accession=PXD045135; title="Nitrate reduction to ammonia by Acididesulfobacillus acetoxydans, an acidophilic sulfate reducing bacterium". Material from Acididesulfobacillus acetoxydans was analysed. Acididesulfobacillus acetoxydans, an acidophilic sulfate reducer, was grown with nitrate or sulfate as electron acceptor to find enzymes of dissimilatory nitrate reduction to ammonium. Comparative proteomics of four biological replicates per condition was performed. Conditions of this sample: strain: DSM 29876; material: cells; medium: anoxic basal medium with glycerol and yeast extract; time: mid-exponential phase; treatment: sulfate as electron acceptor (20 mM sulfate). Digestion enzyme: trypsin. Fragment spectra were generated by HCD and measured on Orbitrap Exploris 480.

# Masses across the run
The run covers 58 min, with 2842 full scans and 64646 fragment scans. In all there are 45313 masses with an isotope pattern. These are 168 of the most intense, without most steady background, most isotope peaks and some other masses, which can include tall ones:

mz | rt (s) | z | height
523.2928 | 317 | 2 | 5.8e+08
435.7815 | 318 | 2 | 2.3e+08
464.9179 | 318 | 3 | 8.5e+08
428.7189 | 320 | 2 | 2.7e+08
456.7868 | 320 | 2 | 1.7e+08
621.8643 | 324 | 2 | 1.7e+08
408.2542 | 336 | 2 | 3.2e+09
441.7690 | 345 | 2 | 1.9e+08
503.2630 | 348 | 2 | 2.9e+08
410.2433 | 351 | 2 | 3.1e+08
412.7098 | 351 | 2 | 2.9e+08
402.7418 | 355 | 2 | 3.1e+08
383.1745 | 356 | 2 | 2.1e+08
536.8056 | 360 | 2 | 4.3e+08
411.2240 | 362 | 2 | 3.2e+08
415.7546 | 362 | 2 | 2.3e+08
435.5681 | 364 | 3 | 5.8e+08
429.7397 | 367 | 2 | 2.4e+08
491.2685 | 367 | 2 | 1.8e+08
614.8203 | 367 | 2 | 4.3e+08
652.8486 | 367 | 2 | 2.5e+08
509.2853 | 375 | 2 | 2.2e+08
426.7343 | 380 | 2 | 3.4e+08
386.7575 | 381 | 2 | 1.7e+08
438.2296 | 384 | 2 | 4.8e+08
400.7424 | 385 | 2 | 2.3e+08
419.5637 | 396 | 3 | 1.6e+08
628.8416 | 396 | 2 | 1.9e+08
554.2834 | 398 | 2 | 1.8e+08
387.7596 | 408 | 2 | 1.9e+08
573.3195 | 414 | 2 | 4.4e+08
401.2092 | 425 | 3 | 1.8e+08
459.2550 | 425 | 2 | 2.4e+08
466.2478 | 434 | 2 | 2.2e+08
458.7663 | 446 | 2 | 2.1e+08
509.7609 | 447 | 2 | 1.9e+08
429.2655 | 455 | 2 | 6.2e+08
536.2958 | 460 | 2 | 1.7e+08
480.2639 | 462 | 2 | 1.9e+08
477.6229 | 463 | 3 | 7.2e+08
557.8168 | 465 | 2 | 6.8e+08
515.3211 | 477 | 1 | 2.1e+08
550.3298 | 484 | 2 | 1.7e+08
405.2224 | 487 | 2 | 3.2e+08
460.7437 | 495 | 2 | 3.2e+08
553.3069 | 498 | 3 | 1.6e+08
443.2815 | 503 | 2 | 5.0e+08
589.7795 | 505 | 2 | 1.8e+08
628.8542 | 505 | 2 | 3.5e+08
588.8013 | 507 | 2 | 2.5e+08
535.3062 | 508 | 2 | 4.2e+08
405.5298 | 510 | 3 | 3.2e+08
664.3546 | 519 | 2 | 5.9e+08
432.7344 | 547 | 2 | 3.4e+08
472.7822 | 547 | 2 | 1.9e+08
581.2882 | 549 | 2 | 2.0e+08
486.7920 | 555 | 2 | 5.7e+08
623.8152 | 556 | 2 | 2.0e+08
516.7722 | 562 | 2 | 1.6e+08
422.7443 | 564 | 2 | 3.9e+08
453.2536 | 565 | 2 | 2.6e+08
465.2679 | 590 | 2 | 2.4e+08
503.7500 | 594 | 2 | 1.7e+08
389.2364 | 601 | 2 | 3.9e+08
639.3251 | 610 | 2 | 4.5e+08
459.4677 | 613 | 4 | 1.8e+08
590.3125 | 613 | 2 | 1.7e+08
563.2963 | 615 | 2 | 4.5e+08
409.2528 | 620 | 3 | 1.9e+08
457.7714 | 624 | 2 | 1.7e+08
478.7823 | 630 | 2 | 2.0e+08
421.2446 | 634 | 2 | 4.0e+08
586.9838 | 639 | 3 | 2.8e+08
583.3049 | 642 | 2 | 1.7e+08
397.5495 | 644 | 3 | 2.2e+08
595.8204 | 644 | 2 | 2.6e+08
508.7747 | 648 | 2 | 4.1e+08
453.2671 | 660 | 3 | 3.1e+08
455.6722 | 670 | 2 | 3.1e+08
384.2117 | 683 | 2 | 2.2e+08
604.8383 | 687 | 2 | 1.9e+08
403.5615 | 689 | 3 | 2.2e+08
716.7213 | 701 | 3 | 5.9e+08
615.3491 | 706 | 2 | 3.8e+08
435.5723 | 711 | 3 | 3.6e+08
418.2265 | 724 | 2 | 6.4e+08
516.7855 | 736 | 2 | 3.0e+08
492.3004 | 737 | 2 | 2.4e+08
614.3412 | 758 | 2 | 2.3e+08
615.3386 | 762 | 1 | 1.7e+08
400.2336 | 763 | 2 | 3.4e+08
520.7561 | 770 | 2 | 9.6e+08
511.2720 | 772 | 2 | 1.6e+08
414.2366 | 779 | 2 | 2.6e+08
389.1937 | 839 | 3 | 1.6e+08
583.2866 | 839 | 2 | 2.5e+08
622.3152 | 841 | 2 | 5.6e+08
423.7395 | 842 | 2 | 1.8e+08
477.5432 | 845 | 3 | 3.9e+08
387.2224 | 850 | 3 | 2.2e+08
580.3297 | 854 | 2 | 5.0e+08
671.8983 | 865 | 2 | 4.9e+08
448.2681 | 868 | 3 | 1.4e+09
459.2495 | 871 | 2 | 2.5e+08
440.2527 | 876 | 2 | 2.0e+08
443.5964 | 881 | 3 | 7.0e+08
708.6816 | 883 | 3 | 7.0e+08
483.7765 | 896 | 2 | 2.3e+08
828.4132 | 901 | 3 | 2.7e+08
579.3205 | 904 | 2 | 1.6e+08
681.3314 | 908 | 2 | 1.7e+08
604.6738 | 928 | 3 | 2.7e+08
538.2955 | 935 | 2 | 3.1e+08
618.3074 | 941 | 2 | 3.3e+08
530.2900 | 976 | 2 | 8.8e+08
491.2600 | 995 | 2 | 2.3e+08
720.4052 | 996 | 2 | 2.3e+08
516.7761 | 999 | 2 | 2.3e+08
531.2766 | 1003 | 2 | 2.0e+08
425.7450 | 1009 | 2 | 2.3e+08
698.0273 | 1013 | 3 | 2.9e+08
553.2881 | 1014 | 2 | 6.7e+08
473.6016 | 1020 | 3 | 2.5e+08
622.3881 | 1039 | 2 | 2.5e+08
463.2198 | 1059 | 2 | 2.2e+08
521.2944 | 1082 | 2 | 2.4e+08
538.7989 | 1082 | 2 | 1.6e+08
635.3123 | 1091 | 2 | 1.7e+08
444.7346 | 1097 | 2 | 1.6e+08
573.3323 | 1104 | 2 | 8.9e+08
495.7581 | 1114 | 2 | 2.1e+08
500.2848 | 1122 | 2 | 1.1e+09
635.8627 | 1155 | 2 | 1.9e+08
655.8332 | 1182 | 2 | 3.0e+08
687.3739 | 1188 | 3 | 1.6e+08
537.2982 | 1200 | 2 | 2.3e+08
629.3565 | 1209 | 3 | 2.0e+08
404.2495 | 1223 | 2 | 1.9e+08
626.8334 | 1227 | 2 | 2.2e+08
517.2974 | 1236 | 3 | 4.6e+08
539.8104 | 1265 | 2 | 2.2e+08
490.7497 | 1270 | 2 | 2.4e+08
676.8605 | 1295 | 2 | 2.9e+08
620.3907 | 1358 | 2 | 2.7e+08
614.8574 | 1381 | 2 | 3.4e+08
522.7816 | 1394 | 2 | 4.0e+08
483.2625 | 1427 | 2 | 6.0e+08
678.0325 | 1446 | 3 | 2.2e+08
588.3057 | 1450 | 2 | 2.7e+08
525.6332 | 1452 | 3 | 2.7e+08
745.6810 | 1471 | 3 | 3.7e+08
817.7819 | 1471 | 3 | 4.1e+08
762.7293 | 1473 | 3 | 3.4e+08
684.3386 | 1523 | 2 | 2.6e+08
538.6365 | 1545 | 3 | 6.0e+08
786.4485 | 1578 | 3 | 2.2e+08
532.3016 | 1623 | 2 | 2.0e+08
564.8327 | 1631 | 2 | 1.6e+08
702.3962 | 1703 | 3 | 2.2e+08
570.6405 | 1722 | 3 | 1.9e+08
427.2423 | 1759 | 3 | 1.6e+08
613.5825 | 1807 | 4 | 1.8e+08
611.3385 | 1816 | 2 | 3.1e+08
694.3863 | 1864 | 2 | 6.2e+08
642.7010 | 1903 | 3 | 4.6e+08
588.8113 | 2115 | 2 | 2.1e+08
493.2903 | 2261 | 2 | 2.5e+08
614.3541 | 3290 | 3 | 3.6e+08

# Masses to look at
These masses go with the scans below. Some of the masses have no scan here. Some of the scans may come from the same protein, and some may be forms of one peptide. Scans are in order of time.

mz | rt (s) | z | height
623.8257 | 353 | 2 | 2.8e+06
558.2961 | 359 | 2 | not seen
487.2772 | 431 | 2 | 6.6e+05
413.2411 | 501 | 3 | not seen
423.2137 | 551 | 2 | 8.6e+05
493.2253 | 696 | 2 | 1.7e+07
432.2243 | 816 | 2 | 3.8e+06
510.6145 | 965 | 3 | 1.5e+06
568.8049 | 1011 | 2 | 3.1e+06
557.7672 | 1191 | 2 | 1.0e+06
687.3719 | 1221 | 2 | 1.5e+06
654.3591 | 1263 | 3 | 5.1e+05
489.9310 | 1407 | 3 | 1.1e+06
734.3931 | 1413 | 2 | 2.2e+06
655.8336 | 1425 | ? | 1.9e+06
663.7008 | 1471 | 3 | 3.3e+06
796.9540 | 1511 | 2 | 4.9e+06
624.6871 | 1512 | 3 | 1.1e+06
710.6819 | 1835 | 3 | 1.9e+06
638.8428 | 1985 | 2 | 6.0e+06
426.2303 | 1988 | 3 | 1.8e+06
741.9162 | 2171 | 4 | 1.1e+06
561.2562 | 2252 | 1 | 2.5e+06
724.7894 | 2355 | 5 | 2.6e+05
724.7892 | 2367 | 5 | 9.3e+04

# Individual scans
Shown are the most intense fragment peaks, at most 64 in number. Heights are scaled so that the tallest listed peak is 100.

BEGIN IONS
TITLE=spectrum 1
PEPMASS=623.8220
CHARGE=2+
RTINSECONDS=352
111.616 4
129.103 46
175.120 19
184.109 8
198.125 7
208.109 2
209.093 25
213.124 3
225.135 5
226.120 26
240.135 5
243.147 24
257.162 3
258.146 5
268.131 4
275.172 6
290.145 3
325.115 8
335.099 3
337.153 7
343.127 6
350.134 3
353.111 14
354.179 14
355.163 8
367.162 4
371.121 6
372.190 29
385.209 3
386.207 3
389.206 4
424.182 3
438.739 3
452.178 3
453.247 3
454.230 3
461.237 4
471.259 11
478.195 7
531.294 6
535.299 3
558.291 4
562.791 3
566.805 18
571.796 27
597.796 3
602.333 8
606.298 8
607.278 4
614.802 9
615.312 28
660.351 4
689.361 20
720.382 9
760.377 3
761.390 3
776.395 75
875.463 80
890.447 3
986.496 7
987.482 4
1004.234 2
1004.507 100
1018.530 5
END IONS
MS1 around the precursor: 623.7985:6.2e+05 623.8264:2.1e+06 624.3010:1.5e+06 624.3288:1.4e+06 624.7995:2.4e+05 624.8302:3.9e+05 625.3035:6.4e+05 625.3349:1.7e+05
Call: NKEVSSAQIDR
P(correct): 0.90
Other candidates: -
Source protein: Isoprenyl transferase (DEACI_1765, A0A8S0X6I5)
Ion assignments:
175.120: y1
290.145: y2
531.294: y4
602.333: y5
689.361: y6
776.395: y7
875.463: y8
1004.507: y9
566.805: y10++
243.147: b2
372.190: b3
471.259: b4
558.291: b5
386.207: y3-NH3
986.496: y9-H2O
987.482: y9-NH3
225.135: b2-H2O
226.120: b2-NH3
354.179: b3-H2O
355.163: b3-NH3
453.247: b4-H2O
454.230: b4-NH3
615.312: precursor-NH3++
240.135: KE-H2O internal
258.146: KE internal

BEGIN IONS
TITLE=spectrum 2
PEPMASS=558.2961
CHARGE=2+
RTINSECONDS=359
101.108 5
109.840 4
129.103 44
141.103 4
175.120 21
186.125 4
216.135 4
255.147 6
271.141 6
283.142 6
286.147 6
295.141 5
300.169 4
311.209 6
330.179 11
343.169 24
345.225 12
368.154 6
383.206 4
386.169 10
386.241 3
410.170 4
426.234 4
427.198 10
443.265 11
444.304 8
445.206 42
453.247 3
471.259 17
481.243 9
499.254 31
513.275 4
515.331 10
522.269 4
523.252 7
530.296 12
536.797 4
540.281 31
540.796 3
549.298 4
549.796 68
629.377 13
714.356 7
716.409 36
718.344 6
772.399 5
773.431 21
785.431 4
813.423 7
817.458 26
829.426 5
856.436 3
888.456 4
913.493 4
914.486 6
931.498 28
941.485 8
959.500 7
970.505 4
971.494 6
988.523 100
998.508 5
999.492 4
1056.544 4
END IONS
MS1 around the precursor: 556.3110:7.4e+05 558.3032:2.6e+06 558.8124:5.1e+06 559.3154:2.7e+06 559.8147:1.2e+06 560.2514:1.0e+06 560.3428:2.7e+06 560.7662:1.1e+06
Call: RADGISNVQR
P(correct): 0.90
Other candidates: -
Source protein: histidine kinase (DEACI_0176, A0A8S0Y4C4)
Ion assignments:
175.120: y1
716.409: y6
773.431: y7
888.456: y8
959.500: y9
343.169: b3
513.275: b5
714.356: b7
813.423: b8
941.485: b9
785.431: a8
913.493: a9
549.298: precursor-H2O++
549.796: precursor-NH3++

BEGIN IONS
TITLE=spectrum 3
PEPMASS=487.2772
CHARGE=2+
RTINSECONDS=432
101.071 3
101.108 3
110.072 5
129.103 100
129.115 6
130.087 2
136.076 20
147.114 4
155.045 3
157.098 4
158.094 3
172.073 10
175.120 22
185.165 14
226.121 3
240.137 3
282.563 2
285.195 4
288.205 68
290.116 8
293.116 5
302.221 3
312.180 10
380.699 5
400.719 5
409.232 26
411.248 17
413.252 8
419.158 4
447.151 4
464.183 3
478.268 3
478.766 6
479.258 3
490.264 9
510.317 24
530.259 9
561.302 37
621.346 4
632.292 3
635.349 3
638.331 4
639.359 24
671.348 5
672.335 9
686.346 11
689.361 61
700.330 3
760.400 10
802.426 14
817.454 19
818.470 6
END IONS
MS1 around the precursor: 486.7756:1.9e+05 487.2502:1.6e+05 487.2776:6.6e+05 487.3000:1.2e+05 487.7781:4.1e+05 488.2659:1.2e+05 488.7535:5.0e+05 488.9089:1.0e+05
Call: GVKQASDIR
P(correct): 0.99
Other candidates: -
Source protein: Phenylacetate-coenzyme A ligase (DEACI_0825, A0A8S0XCR7)
Ion assignments:
175.120: y1
288.205: y2
490.264: y4
561.302: y5
689.361: y6
817.454: y7
409.232: y7++
157.098: b2
285.195: b3
413.252: b4
686.346: b7
158.094: y1-NH3
671.348: y6-H2O
672.335: y6-NH3
400.719: y7-NH3++
129.103: a2
478.268: precursor-H2O++
478.766: precursor-NH3++
101.071: imm Q
101.108: imm K
129.115: imm R

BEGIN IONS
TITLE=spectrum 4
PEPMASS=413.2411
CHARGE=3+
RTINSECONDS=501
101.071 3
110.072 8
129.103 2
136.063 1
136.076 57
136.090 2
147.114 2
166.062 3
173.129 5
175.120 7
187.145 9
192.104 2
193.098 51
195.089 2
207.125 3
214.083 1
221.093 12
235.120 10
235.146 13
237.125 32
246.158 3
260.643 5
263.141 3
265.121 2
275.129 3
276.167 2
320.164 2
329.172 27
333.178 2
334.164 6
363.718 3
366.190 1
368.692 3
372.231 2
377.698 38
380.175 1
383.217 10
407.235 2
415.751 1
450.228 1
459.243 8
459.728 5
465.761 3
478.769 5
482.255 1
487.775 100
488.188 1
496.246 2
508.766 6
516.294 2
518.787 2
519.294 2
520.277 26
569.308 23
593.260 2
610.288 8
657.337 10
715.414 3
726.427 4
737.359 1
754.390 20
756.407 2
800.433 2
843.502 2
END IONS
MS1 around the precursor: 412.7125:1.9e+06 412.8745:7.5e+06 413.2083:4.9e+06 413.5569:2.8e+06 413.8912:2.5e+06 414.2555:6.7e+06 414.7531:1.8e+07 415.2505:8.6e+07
Call: SLGHKAGVEALR
P(correct): 0.90
Other candidates: -
Source protein: Isoprenyl transferase (DEACI_1765, A0A8S0X6I5)
Ion assignments:
175.120: y1
715.414: y7
843.502: y8
519.294: y10++
136.090: y2-NH3++
173.129: a2
407.235: precursor-H2O+++
110.072: imm H
Probably mixed in: GYVYPHHHAR (3+), giving b2 221.093, y2 246.158, y3 383.217, y4 520.277, y5 657.337, y6 754.390

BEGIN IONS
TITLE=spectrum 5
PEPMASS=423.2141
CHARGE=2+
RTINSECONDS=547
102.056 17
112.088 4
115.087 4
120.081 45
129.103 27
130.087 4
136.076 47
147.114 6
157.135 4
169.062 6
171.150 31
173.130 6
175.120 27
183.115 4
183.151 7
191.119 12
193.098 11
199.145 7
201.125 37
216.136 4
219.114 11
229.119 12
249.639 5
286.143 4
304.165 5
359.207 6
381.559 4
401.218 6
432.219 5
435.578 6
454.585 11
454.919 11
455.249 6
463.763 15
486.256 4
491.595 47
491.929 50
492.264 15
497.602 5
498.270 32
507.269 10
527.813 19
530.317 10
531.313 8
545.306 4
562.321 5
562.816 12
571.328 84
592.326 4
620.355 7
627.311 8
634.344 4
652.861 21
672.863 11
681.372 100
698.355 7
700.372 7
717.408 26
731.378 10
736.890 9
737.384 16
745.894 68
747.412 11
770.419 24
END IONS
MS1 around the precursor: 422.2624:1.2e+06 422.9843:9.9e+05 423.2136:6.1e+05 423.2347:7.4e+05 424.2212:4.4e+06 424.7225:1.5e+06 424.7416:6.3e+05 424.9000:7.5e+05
Call: FAEPPER
P(correct): 0.90
Other candidates: -
Source protein: Phenylacetate-coenzyme A ligase (DEACI_0825, A0A8S0XCR7)
Ion assignments:
175.120: y1
304.165: y2
401.218: y3
498.270: y4
249.639: y4++
627.311: y5
698.355: y6
219.114: b2
191.119: a2
102.056: imm E
112.088: imm R-NH3
120.081: imm F

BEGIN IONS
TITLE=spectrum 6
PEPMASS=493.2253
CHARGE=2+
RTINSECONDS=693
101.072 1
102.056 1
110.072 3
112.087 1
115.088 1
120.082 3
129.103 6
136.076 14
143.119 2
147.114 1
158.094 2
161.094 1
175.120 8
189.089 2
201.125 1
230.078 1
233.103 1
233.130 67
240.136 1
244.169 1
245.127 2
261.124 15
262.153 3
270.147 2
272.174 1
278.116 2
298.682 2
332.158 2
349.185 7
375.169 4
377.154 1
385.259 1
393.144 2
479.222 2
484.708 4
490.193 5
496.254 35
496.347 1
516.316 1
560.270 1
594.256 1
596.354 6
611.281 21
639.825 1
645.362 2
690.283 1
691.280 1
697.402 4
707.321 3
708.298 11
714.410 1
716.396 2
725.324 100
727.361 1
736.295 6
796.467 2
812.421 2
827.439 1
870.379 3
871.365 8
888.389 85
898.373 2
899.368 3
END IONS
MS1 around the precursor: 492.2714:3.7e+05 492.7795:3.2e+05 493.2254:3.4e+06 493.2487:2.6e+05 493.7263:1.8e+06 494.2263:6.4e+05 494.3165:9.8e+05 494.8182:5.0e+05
Call: PYNDFSSR
P(correct): 0.99
Other candidates: -
Source protein: FtsH-interacting integral membrane protein (DEACI_0436, A0A8S0XUW7)
Ion assignments:
175.120: y1
262.153: y2
349.185: y3
496.254: y4
611.281: y5
725.324: y6
888.389: y7
261.124: b2
375.169: b3
490.193: b4
158.094: y1-NH3
245.127: y2-NH3
332.158: y3-NH3
479.222: y4-NH3
594.256: y5-NH3
707.321: y6-H2O
708.298: y6-NH3
870.379: y7-H2O
871.365: y7-NH3
233.130: a2
484.708: precursor-NH3++
230.078: ND internal
278.116: YN internal
393.144: YND internal
112.087: imm R-NH3
120.082: imm F
136.076: imm Y

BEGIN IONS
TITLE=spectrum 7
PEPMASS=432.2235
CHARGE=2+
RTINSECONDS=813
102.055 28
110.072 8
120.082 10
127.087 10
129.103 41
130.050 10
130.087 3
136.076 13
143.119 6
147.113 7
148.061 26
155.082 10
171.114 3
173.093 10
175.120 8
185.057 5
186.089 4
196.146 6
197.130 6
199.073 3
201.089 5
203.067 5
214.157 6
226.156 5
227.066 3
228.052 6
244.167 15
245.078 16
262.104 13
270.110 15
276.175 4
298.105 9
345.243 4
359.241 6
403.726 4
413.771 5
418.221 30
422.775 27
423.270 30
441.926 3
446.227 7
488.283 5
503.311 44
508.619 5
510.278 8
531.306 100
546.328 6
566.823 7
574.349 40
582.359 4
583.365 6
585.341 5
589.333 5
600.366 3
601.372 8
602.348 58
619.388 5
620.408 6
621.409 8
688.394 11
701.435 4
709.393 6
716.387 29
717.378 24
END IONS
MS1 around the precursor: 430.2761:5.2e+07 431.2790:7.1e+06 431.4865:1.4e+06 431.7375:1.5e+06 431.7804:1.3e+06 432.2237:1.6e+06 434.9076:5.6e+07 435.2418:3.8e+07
Call: RFGGLANE
P(correct): 0.95
Other candidates: -
Source protein: Isoprenyl transferase (DEACI_1765, A0A8S0X6I5)
Ion assignments:
148.061: y1
262.104: y2
446.227: y4
418.221: b4
531.306: b5
602.348: b6
716.387: b7
130.050: y1-H2O
245.078: y2-NH3
503.311: a5
574.349: a6
688.394: a7
102.055: imm E
120.082: imm F

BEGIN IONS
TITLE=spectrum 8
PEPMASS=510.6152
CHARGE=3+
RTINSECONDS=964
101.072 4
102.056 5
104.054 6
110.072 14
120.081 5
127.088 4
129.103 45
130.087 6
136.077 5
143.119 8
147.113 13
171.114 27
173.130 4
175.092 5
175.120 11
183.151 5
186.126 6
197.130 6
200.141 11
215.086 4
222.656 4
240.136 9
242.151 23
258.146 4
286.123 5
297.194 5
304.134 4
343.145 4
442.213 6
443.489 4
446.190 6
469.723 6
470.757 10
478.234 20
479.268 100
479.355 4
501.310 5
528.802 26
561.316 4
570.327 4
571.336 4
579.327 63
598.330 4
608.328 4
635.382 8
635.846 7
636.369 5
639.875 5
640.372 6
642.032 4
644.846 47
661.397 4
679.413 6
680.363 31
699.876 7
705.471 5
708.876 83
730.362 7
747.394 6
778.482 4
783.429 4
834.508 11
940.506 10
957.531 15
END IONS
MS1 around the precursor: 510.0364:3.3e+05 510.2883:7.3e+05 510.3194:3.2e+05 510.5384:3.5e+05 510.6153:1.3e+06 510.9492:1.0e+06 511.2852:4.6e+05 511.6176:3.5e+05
Call: LGAMTVPISGGNTRR
P(correct): 0.99
Other candidates: -
Source protein: Phenylacetate-coenzyme A ligase (DEACI_0825, A0A8S0XCR7)
Ion assignments:
175.120: y1
747.394: y7
957.531: y9
479.268: y9++
528.802: y10++
579.327: y11++
644.846: y12++
680.363: y13++
708.876: y14++
171.114: b2
242.151: b3
730.362: y7-NH3
940.506: y9-NH3
470.757: y9-NH3++
570.327: y11-H2O++
635.846: y12-H2O++
699.876: y14-H2O++
143.119: a2
197.130: VP internal
240.136: ISG-H2O internal
258.146: ISG internal
286.123: AMT-H2O internal
304.134: AMT internal
104.054: imm M

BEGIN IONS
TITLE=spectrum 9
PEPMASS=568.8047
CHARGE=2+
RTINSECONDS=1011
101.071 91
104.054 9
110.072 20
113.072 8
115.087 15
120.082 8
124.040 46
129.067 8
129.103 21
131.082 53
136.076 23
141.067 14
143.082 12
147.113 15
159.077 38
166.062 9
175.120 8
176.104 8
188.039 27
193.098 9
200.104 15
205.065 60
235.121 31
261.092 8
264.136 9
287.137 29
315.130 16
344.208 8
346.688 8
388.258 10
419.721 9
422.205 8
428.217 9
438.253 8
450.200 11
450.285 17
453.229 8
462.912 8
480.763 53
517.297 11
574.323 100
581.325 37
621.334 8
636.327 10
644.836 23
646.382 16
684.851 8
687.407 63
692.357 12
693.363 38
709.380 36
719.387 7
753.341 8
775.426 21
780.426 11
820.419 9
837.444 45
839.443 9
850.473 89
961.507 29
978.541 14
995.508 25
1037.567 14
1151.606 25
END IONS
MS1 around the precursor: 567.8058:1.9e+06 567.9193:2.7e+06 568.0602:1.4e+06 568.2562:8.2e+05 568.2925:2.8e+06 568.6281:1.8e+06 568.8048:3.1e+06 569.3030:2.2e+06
Call: SAQYLGEQLK
P(correct): 0.99
Other candidates: -
Source protein: Glutamate decarboxylase (DEACI_2571, A0A8S0X5T0)
Ion assignments:
147.113: y1
388.258: y3
517.297: y4
574.323: y5
687.407: y6
344.208: y6++
850.473: y7
159.077: b2
287.137: b3
450.200: b4
129.103: y1-H2O
961.507: y8-NH3
480.763: y8-H2O++
141.067: b2-H2O
131.082: a2
422.205: a4
315.130: GEQ internal
428.217: LGEQ internal
101.071: imm Q
136.076: imm Y
Probably mixed in: GM[Oxidation]LPHNSLGAQMFRK (3+), giving b2 205.065, y3 450.285, y4 581.325, y5 709.380, b7 753.341, y6 780.426, y7 837.444, y9 1037.567, y10 1151.606

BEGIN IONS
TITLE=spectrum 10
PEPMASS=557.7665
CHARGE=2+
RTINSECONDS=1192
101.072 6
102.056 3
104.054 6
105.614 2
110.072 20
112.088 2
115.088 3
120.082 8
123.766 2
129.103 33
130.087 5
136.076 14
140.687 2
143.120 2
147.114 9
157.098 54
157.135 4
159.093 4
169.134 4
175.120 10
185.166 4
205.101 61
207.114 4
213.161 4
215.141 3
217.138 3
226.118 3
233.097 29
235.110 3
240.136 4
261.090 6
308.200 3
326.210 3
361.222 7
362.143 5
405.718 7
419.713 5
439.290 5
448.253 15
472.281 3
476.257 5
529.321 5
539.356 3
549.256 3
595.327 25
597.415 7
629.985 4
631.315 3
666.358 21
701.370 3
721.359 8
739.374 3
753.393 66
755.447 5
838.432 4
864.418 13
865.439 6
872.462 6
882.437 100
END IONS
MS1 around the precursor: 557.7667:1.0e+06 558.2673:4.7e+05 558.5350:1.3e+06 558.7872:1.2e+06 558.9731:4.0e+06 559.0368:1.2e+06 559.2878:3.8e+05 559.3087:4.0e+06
Call: TMESAFSSVR
P(correct): 0.99
Other candidates: -
Source protein: Alcohol dehydrogenase (DEACI_1772, A0A8S0W7T9)
Ion assignments:
175.120: y1
361.222: y3
448.253: y4
595.327: y5
666.358: y6
753.393: y7
882.437: y8
233.097: b2
362.143: b3
864.418: y8-H2O
205.101: a2
549.256: precursor-NH3++
207.114: FS-CO internal
235.110: FS internal
261.090: ME internal
102.056: imm E
104.054: imm M
112.088: imm R-NH3
120.082: imm F

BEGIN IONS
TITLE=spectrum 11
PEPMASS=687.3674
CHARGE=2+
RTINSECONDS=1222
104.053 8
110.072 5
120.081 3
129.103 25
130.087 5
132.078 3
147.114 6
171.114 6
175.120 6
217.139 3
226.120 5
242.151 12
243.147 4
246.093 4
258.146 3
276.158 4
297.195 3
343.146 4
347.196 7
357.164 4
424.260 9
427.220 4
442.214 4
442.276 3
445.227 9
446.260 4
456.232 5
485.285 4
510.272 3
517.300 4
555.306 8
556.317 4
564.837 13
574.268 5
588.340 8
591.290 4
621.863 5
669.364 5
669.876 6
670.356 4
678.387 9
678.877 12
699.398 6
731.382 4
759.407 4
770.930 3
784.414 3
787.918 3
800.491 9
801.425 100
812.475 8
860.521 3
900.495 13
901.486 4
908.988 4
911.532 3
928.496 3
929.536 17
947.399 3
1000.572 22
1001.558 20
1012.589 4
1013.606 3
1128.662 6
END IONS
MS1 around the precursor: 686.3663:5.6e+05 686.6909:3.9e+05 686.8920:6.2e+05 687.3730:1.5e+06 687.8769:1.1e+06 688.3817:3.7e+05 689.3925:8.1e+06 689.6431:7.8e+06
Relative to scan 8, this peptide measures about 156.10 Da lighter. Shared peaks include scan 8's b2, b3 and y1. Shifted by that mass: scan 8's y7 to 591.290 (y6 here), y9 to 801.425 (y8 here).
Call: LGAMTVPISGGNTR
P(correct): 0.99
Other candidates: -
Source protein: Phenylacetate-coenzyme A ligase (DEACI_0825, A0A8S0XCR7)
Ion assignments:
175.120: y1
591.290: y6
801.425: y8
900.495: y9
171.114: b2
242.151: b3
456.232: b5-H2O
258.146: ISG internal
104.053: imm M
Probably mixed in: MNKAELVAAVAEK (2+), giving y1 147.114, b2 246.093, y2 276.158, y3 347.196, b4 445.227, y4 446.260, y5 517.300, b5 574.268, y6 588.340, y8 800.491, b9 928.496, y9 929.536, y10 1000.572, y11 1128.662

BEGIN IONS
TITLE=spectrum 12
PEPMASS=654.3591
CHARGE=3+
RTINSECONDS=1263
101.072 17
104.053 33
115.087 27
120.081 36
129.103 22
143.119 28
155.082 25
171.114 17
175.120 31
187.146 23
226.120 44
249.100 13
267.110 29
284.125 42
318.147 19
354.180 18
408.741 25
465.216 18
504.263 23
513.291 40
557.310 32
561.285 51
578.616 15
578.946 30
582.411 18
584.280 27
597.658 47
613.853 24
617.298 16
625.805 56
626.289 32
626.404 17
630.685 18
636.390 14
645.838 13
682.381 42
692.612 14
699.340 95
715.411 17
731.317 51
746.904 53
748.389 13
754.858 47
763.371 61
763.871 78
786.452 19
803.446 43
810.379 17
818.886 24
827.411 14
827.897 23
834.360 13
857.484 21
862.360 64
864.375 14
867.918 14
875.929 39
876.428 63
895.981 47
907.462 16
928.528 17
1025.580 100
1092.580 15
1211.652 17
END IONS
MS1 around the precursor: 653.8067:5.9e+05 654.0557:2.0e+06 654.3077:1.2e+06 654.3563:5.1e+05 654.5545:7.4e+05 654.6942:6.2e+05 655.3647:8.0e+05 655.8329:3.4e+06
Call: AVGQIEHLPAEARTELAR
P(correct): 0.90
Other candidates: -
Source protein: Isoprenyl transferase (DEACI_1765, A0A8S0X6I5)
Ion assignments:
175.120: y1
408.741: y7++
557.310: y10++
613.853: y11++
682.381: y12++
746.904: y13++
803.446: y14++
895.981: y16++
597.658: y16+++
630.685: y17+++
171.114: b2
143.119: a2
101.072: imm Q

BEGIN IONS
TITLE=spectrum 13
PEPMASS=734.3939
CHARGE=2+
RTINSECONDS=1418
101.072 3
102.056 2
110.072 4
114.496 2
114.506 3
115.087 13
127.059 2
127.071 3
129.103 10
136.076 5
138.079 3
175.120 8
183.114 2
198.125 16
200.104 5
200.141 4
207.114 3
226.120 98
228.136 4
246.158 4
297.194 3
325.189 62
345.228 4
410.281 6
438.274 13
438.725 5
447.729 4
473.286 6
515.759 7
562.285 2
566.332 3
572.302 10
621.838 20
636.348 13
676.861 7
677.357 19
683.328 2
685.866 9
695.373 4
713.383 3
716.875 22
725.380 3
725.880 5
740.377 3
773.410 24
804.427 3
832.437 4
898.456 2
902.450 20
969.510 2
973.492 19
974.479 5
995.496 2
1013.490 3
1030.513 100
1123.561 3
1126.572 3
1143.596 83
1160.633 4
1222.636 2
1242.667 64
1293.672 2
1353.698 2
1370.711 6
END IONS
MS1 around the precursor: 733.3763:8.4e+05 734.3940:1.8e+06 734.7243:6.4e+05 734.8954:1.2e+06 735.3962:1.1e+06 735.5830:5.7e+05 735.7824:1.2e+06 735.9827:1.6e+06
Call: LNPIWPNATTQGR
P(correct): 0.90
Other candidates: -
Source protein: NADH-dependent phenylglyoxylate dehydrogenase subunit epsilon (DEACI_1091, A0A8S0W288)
Ion assignments:
175.120: y1
1030.513: y9
515.759: y9++
1143.596: y10
572.302: y10++
228.136: b2
325.189: b3
438.274: b4
1293.672: b12
1013.490: y9-NH3
1126.572: y10-NH3
1222.636: y11-H2O
200.141: a2
297.194: a3
410.281: a4
725.380: precursor-H2O++
725.880: precursor-NH3++
101.072: imm Q

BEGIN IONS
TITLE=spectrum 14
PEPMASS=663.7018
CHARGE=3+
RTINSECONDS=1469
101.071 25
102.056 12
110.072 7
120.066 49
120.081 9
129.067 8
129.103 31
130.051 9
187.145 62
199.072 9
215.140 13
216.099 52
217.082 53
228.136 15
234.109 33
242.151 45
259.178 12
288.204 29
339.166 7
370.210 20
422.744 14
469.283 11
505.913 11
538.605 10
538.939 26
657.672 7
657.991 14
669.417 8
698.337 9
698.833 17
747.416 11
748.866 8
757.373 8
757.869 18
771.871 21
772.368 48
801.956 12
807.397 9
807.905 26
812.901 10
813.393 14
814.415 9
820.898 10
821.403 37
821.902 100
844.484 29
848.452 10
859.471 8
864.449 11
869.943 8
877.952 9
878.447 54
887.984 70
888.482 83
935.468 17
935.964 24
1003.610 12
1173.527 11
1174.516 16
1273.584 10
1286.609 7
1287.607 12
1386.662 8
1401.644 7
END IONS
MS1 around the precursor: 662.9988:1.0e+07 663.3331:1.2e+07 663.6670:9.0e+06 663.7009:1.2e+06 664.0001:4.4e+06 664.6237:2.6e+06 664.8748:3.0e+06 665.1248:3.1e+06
Call: TLGDFQRLPLTSKEDLR
P(correct): 0.90
Other candidates: -
Source protein: Phenylacetate-coenzyme A ligase (DEACI_0825, A0A8S0XCR7)
Ion assignments:
288.204: y2
848.452: y7
801.956: y13++
859.471: y14++
887.984: y15++
215.140: b2
187.145: a2
101.071: imm Q
102.056: imm E
120.081: imm F
888.482: y15++ M+1

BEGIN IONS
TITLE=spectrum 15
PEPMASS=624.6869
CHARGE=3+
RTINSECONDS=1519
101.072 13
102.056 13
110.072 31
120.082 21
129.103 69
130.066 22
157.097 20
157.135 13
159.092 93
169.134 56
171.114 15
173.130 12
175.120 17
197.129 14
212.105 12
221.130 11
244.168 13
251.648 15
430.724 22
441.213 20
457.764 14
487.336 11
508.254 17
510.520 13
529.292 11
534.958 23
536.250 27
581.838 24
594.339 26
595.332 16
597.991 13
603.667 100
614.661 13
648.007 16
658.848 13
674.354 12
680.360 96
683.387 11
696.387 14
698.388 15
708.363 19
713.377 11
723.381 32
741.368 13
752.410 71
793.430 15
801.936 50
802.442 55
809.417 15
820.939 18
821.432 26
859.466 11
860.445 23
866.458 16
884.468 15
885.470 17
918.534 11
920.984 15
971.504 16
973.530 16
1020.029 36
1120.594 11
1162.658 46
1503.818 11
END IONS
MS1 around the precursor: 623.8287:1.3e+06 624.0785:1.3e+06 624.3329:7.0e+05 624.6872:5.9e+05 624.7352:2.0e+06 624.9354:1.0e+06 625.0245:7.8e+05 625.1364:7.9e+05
Call: GVLPNTQPFSSSGLAIRK
P(correct): 0.90
Other candidates: -
Source protein: NADH-dependent phenylglyoxylate dehydrogenase subunit epsilon (DEACI_1091, A0A8S0W288)
Ion assignments:
487.336: y4
244.168: y4++
918.534: y9
1162.658: y11
581.838: y11++
696.387: y13++
801.936: y15++
534.958: y15+++
157.097: b2
793.430: y15-NH3++
129.103: a2
101.072: imm Q
120.082: imm F
802.442: y15++ M+1
Probably mixed in: LGTQGLQWPVPTAEHPGTKFLHEGKFSR (5+), giving b2 171.114, y1 175.120, y5 594.339, b7 698.388, y6 723.381, y7 860.445, b8 884.468, y8 973.530, y9 1120.594, y13 1503.818

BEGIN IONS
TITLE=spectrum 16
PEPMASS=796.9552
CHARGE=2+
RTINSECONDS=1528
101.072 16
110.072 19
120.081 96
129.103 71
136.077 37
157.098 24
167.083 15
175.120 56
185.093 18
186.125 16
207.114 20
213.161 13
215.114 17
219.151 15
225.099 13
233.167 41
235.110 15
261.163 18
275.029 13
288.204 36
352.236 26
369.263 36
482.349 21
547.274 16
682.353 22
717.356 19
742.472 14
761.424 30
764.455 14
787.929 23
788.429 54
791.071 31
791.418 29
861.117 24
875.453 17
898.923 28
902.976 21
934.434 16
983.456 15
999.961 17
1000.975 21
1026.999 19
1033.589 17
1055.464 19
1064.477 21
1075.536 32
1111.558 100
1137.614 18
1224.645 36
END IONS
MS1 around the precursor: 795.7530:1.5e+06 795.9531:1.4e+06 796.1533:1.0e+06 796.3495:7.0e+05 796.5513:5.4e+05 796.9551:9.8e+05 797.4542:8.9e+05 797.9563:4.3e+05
Call: VLRLPYYQQSLGR
P(correct): 0.99
Other candidates: -
Source protein: Phenylacetate-coenzyme A ligase (DEACI_0825, A0A8S0XCR7)
Ion assignments:
175.120: y1
1111.558: y9
1224.645: y10
213.161: b2
369.263: b3
482.349: b4
742.472: b6
1033.589: b8
215.114: y2-NH3
547.274: y9-H2O++
352.236: b3-NH3
101.072: imm Q
136.077: imm Y

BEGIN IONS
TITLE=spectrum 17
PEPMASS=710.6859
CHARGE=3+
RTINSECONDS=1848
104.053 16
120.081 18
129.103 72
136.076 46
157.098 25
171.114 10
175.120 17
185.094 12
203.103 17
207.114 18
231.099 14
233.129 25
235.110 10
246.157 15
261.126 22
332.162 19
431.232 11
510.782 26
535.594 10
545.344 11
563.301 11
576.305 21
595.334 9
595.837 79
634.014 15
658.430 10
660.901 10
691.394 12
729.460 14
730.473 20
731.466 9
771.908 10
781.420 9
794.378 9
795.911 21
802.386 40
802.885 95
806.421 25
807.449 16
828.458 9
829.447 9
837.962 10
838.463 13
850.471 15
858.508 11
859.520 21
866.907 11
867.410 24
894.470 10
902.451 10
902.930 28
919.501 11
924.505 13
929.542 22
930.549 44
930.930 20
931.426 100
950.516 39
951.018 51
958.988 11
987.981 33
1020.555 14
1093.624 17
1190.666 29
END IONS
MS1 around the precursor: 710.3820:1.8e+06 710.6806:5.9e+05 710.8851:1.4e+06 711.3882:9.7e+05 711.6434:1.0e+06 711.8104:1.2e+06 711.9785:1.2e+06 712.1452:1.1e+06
Call: GVLGAEPWTEGMREEIEAR
P(correct): 0.90
Other candidates: -
Source protein: Phenylacetate-coenzyme A ligase (DEACI_0825, A0A8S0XCR7)
Ion assignments:
175.120: y1
246.157: y2
802.386: y13++
866.907: y14++
930.930: y16++
157.098: b2
129.103: a2
104.053: imm M
Probably mixed in: TEPYAEAITGLVR (2+), giving b2 231.099, y5 545.344, y6 658.430, y8 858.508, y9 929.542

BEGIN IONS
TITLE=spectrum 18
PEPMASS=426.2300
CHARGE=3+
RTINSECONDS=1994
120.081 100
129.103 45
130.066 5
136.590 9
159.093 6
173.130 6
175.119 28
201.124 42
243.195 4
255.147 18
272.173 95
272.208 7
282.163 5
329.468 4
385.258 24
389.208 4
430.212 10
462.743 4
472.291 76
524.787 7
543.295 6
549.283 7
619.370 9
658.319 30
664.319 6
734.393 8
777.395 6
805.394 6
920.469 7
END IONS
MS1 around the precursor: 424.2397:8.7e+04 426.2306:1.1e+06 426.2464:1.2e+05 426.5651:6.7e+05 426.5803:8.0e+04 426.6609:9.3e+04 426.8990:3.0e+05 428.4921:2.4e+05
Call: DLKWDFSIPR
P(correct): 0.99
Other candidates: -
Source protein: Glutamate decarboxylase (DEACI_2571, A0A8S0X5T0)
Ion assignments:
175.119: y1
272.173: y2
136.590: y2++
385.258: y3
472.291: y4
734.393: y6
920.469: y7
524.787: y8++
543.295: b4
658.319: b5
805.394: b6
255.147: y2-NH3
201.124: a2
777.395: a6
430.212: KWD internal
120.081: imm F
159.093: imm W

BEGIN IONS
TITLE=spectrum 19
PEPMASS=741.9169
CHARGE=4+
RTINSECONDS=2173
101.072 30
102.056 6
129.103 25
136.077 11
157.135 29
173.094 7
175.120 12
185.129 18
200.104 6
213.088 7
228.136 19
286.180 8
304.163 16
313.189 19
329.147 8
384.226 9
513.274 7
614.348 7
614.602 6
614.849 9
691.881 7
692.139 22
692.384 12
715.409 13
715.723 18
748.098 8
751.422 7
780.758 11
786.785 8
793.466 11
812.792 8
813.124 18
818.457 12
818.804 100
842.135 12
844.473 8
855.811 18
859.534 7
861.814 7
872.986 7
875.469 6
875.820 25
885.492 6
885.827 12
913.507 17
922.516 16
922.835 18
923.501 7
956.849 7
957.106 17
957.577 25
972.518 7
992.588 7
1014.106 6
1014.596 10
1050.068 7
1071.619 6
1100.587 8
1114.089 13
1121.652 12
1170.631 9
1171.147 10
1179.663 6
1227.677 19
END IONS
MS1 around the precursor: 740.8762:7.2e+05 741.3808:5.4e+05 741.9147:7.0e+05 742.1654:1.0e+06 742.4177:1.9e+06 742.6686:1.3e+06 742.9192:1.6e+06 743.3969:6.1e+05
Call: AGVLTALIQSERPLSQTVQQELQNGKR
P(correct): 0.90
Other candidates: -
Source protein: NADH-dependent phenylglyoxylate dehydrogenase subunit epsilon (DEACI_1091, A0A8S0W288)
Ion assignments:
175.120: y1
715.409: y6
844.473: y7
972.518: y8
1100.587: y9
875.469: y23+++
228.136: b3
101.072: a2
102.056: imm E
Probably mixed in: ALQAEPDTNNPVLKQILEAKDYLVKR (4+), giving b2 185.129, b3 313.189, b4 384.226, y6 793.466, y8 992.588

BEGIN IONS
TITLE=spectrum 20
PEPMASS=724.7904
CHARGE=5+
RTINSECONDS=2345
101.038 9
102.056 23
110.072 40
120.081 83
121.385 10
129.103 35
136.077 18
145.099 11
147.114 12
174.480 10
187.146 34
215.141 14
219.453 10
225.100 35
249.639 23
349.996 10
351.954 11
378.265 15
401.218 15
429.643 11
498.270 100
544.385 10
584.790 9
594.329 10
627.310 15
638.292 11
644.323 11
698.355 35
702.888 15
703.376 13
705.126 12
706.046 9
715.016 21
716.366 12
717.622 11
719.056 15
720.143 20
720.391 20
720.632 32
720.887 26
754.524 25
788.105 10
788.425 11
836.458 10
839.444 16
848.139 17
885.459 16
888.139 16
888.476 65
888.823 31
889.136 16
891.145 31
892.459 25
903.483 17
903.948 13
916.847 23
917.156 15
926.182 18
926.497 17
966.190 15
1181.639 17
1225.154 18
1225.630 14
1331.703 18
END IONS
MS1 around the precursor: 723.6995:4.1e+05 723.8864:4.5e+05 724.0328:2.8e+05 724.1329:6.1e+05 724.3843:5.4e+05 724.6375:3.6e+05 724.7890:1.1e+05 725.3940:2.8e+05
Against scan 5, this peptide measures about 2774.50 Da heavier. Recurring here: that scan's y3, y4, y4++, y5 and y6.
Call: TLGDFQRLPLTSKEDLRLNYPFGLFAEPPER
P(correct): 0.60
Other candidates: -
Source protein: Phenylacetate-coenzyme A ligase (DEACI_0825, A0A8S0XCR7), if the peptide is right
Ion assignments:
401.218: y3
498.270: y4
249.639: y4++
627.310: y5
698.355: y6
903.483: y15++
215.141: b2
1331.703: b23++
888.139: b23+++
720.887: b13-NH3++
187.146: a2
102.056: imm E
120.081: imm F
136.077: imm Y

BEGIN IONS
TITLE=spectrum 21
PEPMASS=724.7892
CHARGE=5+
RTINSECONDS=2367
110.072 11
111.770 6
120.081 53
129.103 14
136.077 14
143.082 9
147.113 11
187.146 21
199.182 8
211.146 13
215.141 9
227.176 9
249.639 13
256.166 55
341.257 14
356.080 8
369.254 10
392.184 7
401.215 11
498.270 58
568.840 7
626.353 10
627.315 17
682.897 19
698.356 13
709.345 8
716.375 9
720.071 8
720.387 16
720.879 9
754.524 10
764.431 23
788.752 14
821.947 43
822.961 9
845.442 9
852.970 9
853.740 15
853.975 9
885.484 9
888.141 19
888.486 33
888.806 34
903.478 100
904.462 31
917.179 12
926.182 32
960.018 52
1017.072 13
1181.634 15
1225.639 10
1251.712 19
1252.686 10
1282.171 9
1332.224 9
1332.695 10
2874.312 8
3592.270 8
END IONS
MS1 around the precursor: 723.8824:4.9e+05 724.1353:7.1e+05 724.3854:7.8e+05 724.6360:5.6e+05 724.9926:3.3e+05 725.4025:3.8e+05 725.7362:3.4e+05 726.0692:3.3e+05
Relative to scan 5, this peptide measures about 2774.50 Da heavier. Shared peaks include that scan's y3, y4, y4++, y5 and y6.
Call: TLGDFQRLPLTSKEDLRLNYPFGLFAEPPER
P(correct): 0.90
Other candidates: -
Source protein: Phenylacetate-coenzyme A ligase (DEACI_0825, A0A8S0XCR7)
Ion assignments:
401.215: y3
498.270: y4
249.639: y4++
627.315: y5
698.356: y6
903.478: y15++
960.018: y16++
215.141: b2
888.141: b23+++
187.146: a2
120.081: imm F
136.077: imm Y

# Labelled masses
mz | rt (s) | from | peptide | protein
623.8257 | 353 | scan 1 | NKEVSSAQIDR | Isoprenyl transferase (A0A8S0X6I5)
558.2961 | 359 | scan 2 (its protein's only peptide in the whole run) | RADGISNVQR | histidine kinase (A0A8S0Y4C4) (rests on one peptide)
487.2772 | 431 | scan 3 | GVKQASDIR | Phenylacetate-coenzyme A ligase (A0A8S0XCR7)
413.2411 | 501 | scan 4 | SLGHKAGVEALR | Isoprenyl transferase (A0A8S0X6I5)
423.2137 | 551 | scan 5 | FAEPPER | Phenylacetate-coenzyme A ligase (A0A8S0XCR7)
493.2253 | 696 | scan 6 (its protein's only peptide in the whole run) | PYNDFSSR | FtsH-interacting integral membrane protein (A0A8S0XUW7) (rests on one peptide)
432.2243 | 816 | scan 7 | RFGGLANE | Isoprenyl transferase (A0A8S0X6I5)
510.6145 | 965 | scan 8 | LGAMTVPISGGNTRR | Phenylacetate-coenzyme A ligase (A0A8S0XCR7)
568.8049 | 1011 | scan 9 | SAQYLGEQLK | Glutamate decarboxylase (A0A8S0X5T0)
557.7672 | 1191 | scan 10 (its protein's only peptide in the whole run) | TMESAFSSVR | Alcohol dehydrogenase (A0A8S0W7T9) (rests on one peptide)
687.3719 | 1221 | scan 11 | LGAMTVPISGGNTR | Phenylacetate-coenzyme A ligase (A0A8S0XCR7)
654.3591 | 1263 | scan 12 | AVGQIEHLPAEARTELAR | Isoprenyl transferase (A0A8S0X6I5)
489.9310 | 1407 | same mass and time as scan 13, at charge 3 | LNPIWPNATTQGR | NADH-dependent phenylglyoxylate dehydrogenase subunit epsilon (A0A8S0W288)
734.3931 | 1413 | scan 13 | LNPIWPNATTQGR | NADH-dependent phenylglyoxylate dehydrogenase subunit epsilon (A0A8S0W288)
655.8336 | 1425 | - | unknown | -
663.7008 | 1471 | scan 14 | TLGDFQRLPLTSKEDLR | Phenylacetate-coenzyme A ligase (A0A8S0XCR7)
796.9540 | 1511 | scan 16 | VLRLPYYQQSLGR | Phenylacetate-coenzyme A ligase (A0A8S0XCR7)
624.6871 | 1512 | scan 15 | GVLPNTQPFSSSGLAIRK | NADH-dependent phenylglyoxylate dehydrogenase subunit epsilon (A0A8S0W288)
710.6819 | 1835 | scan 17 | GVLGAEPWTEGMREEIEAR | Phenylacetate-coenzyme A ligase (A0A8S0XCR7)
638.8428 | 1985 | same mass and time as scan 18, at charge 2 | DLKWDFSIPR | Glutamate decarboxylase (A0A8S0X5T0)
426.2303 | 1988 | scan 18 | DLKWDFSIPR | Glutamate decarboxylase (A0A8S0X5T0)
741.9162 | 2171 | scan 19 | AGVLTALIQSERPLSQTVQQELQNGKR | NADH-dependent phenylglyoxylate dehydrogenase subunit epsilon (A0A8S0W288)
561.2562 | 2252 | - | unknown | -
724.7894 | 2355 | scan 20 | TLGDFQRLPLTSKEDLRLNYPFGLFAEPPER (uncertain) | Phenylacetate-coenzyme A ligase (A0A8S0XCR7), if the peptide is right
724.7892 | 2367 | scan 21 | TLGDFQRLPLTSKEDLRLNYPFGLFAEPPER | Phenylacetate-coenzyme A ligase (A0A8S0XCR7)

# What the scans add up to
- Scans 1, 4, 7 and 12: 4 peptides of Isoprenyl transferase (DEACI_1765, A0A8S0X6I5). These scans cover residues 9-19, 45-56, 114-131 and 247-254 of its 254 residues.
- Scans 3, 5, 8, 11, 14, 16, 17 and 21: 8 peptides of Phenylacetate-coenzyme A ligase (DEACI_0825, A0A8S0XCR7). These scans cover residues 19-31, 33-72, 140-154 and 196-214 of its 419 residues. Scan 20 may belong here too.
- Scans 9 and 18: 2 peptides of Glutamate decarboxylase (DEACI_2571, A0A8S0X5T0). These scans cover residues 256-265 and 348-357 of its 461 residues.
- Scans 13, 15 and 19: 3 peptides of NADH-dependent phenylglyoxylate dehydrogenase subunit epsilon (DEACI_1091, A0A8S0W288). These scans cover residues 236-253, 287-299 and 380-406 of its 410 residues.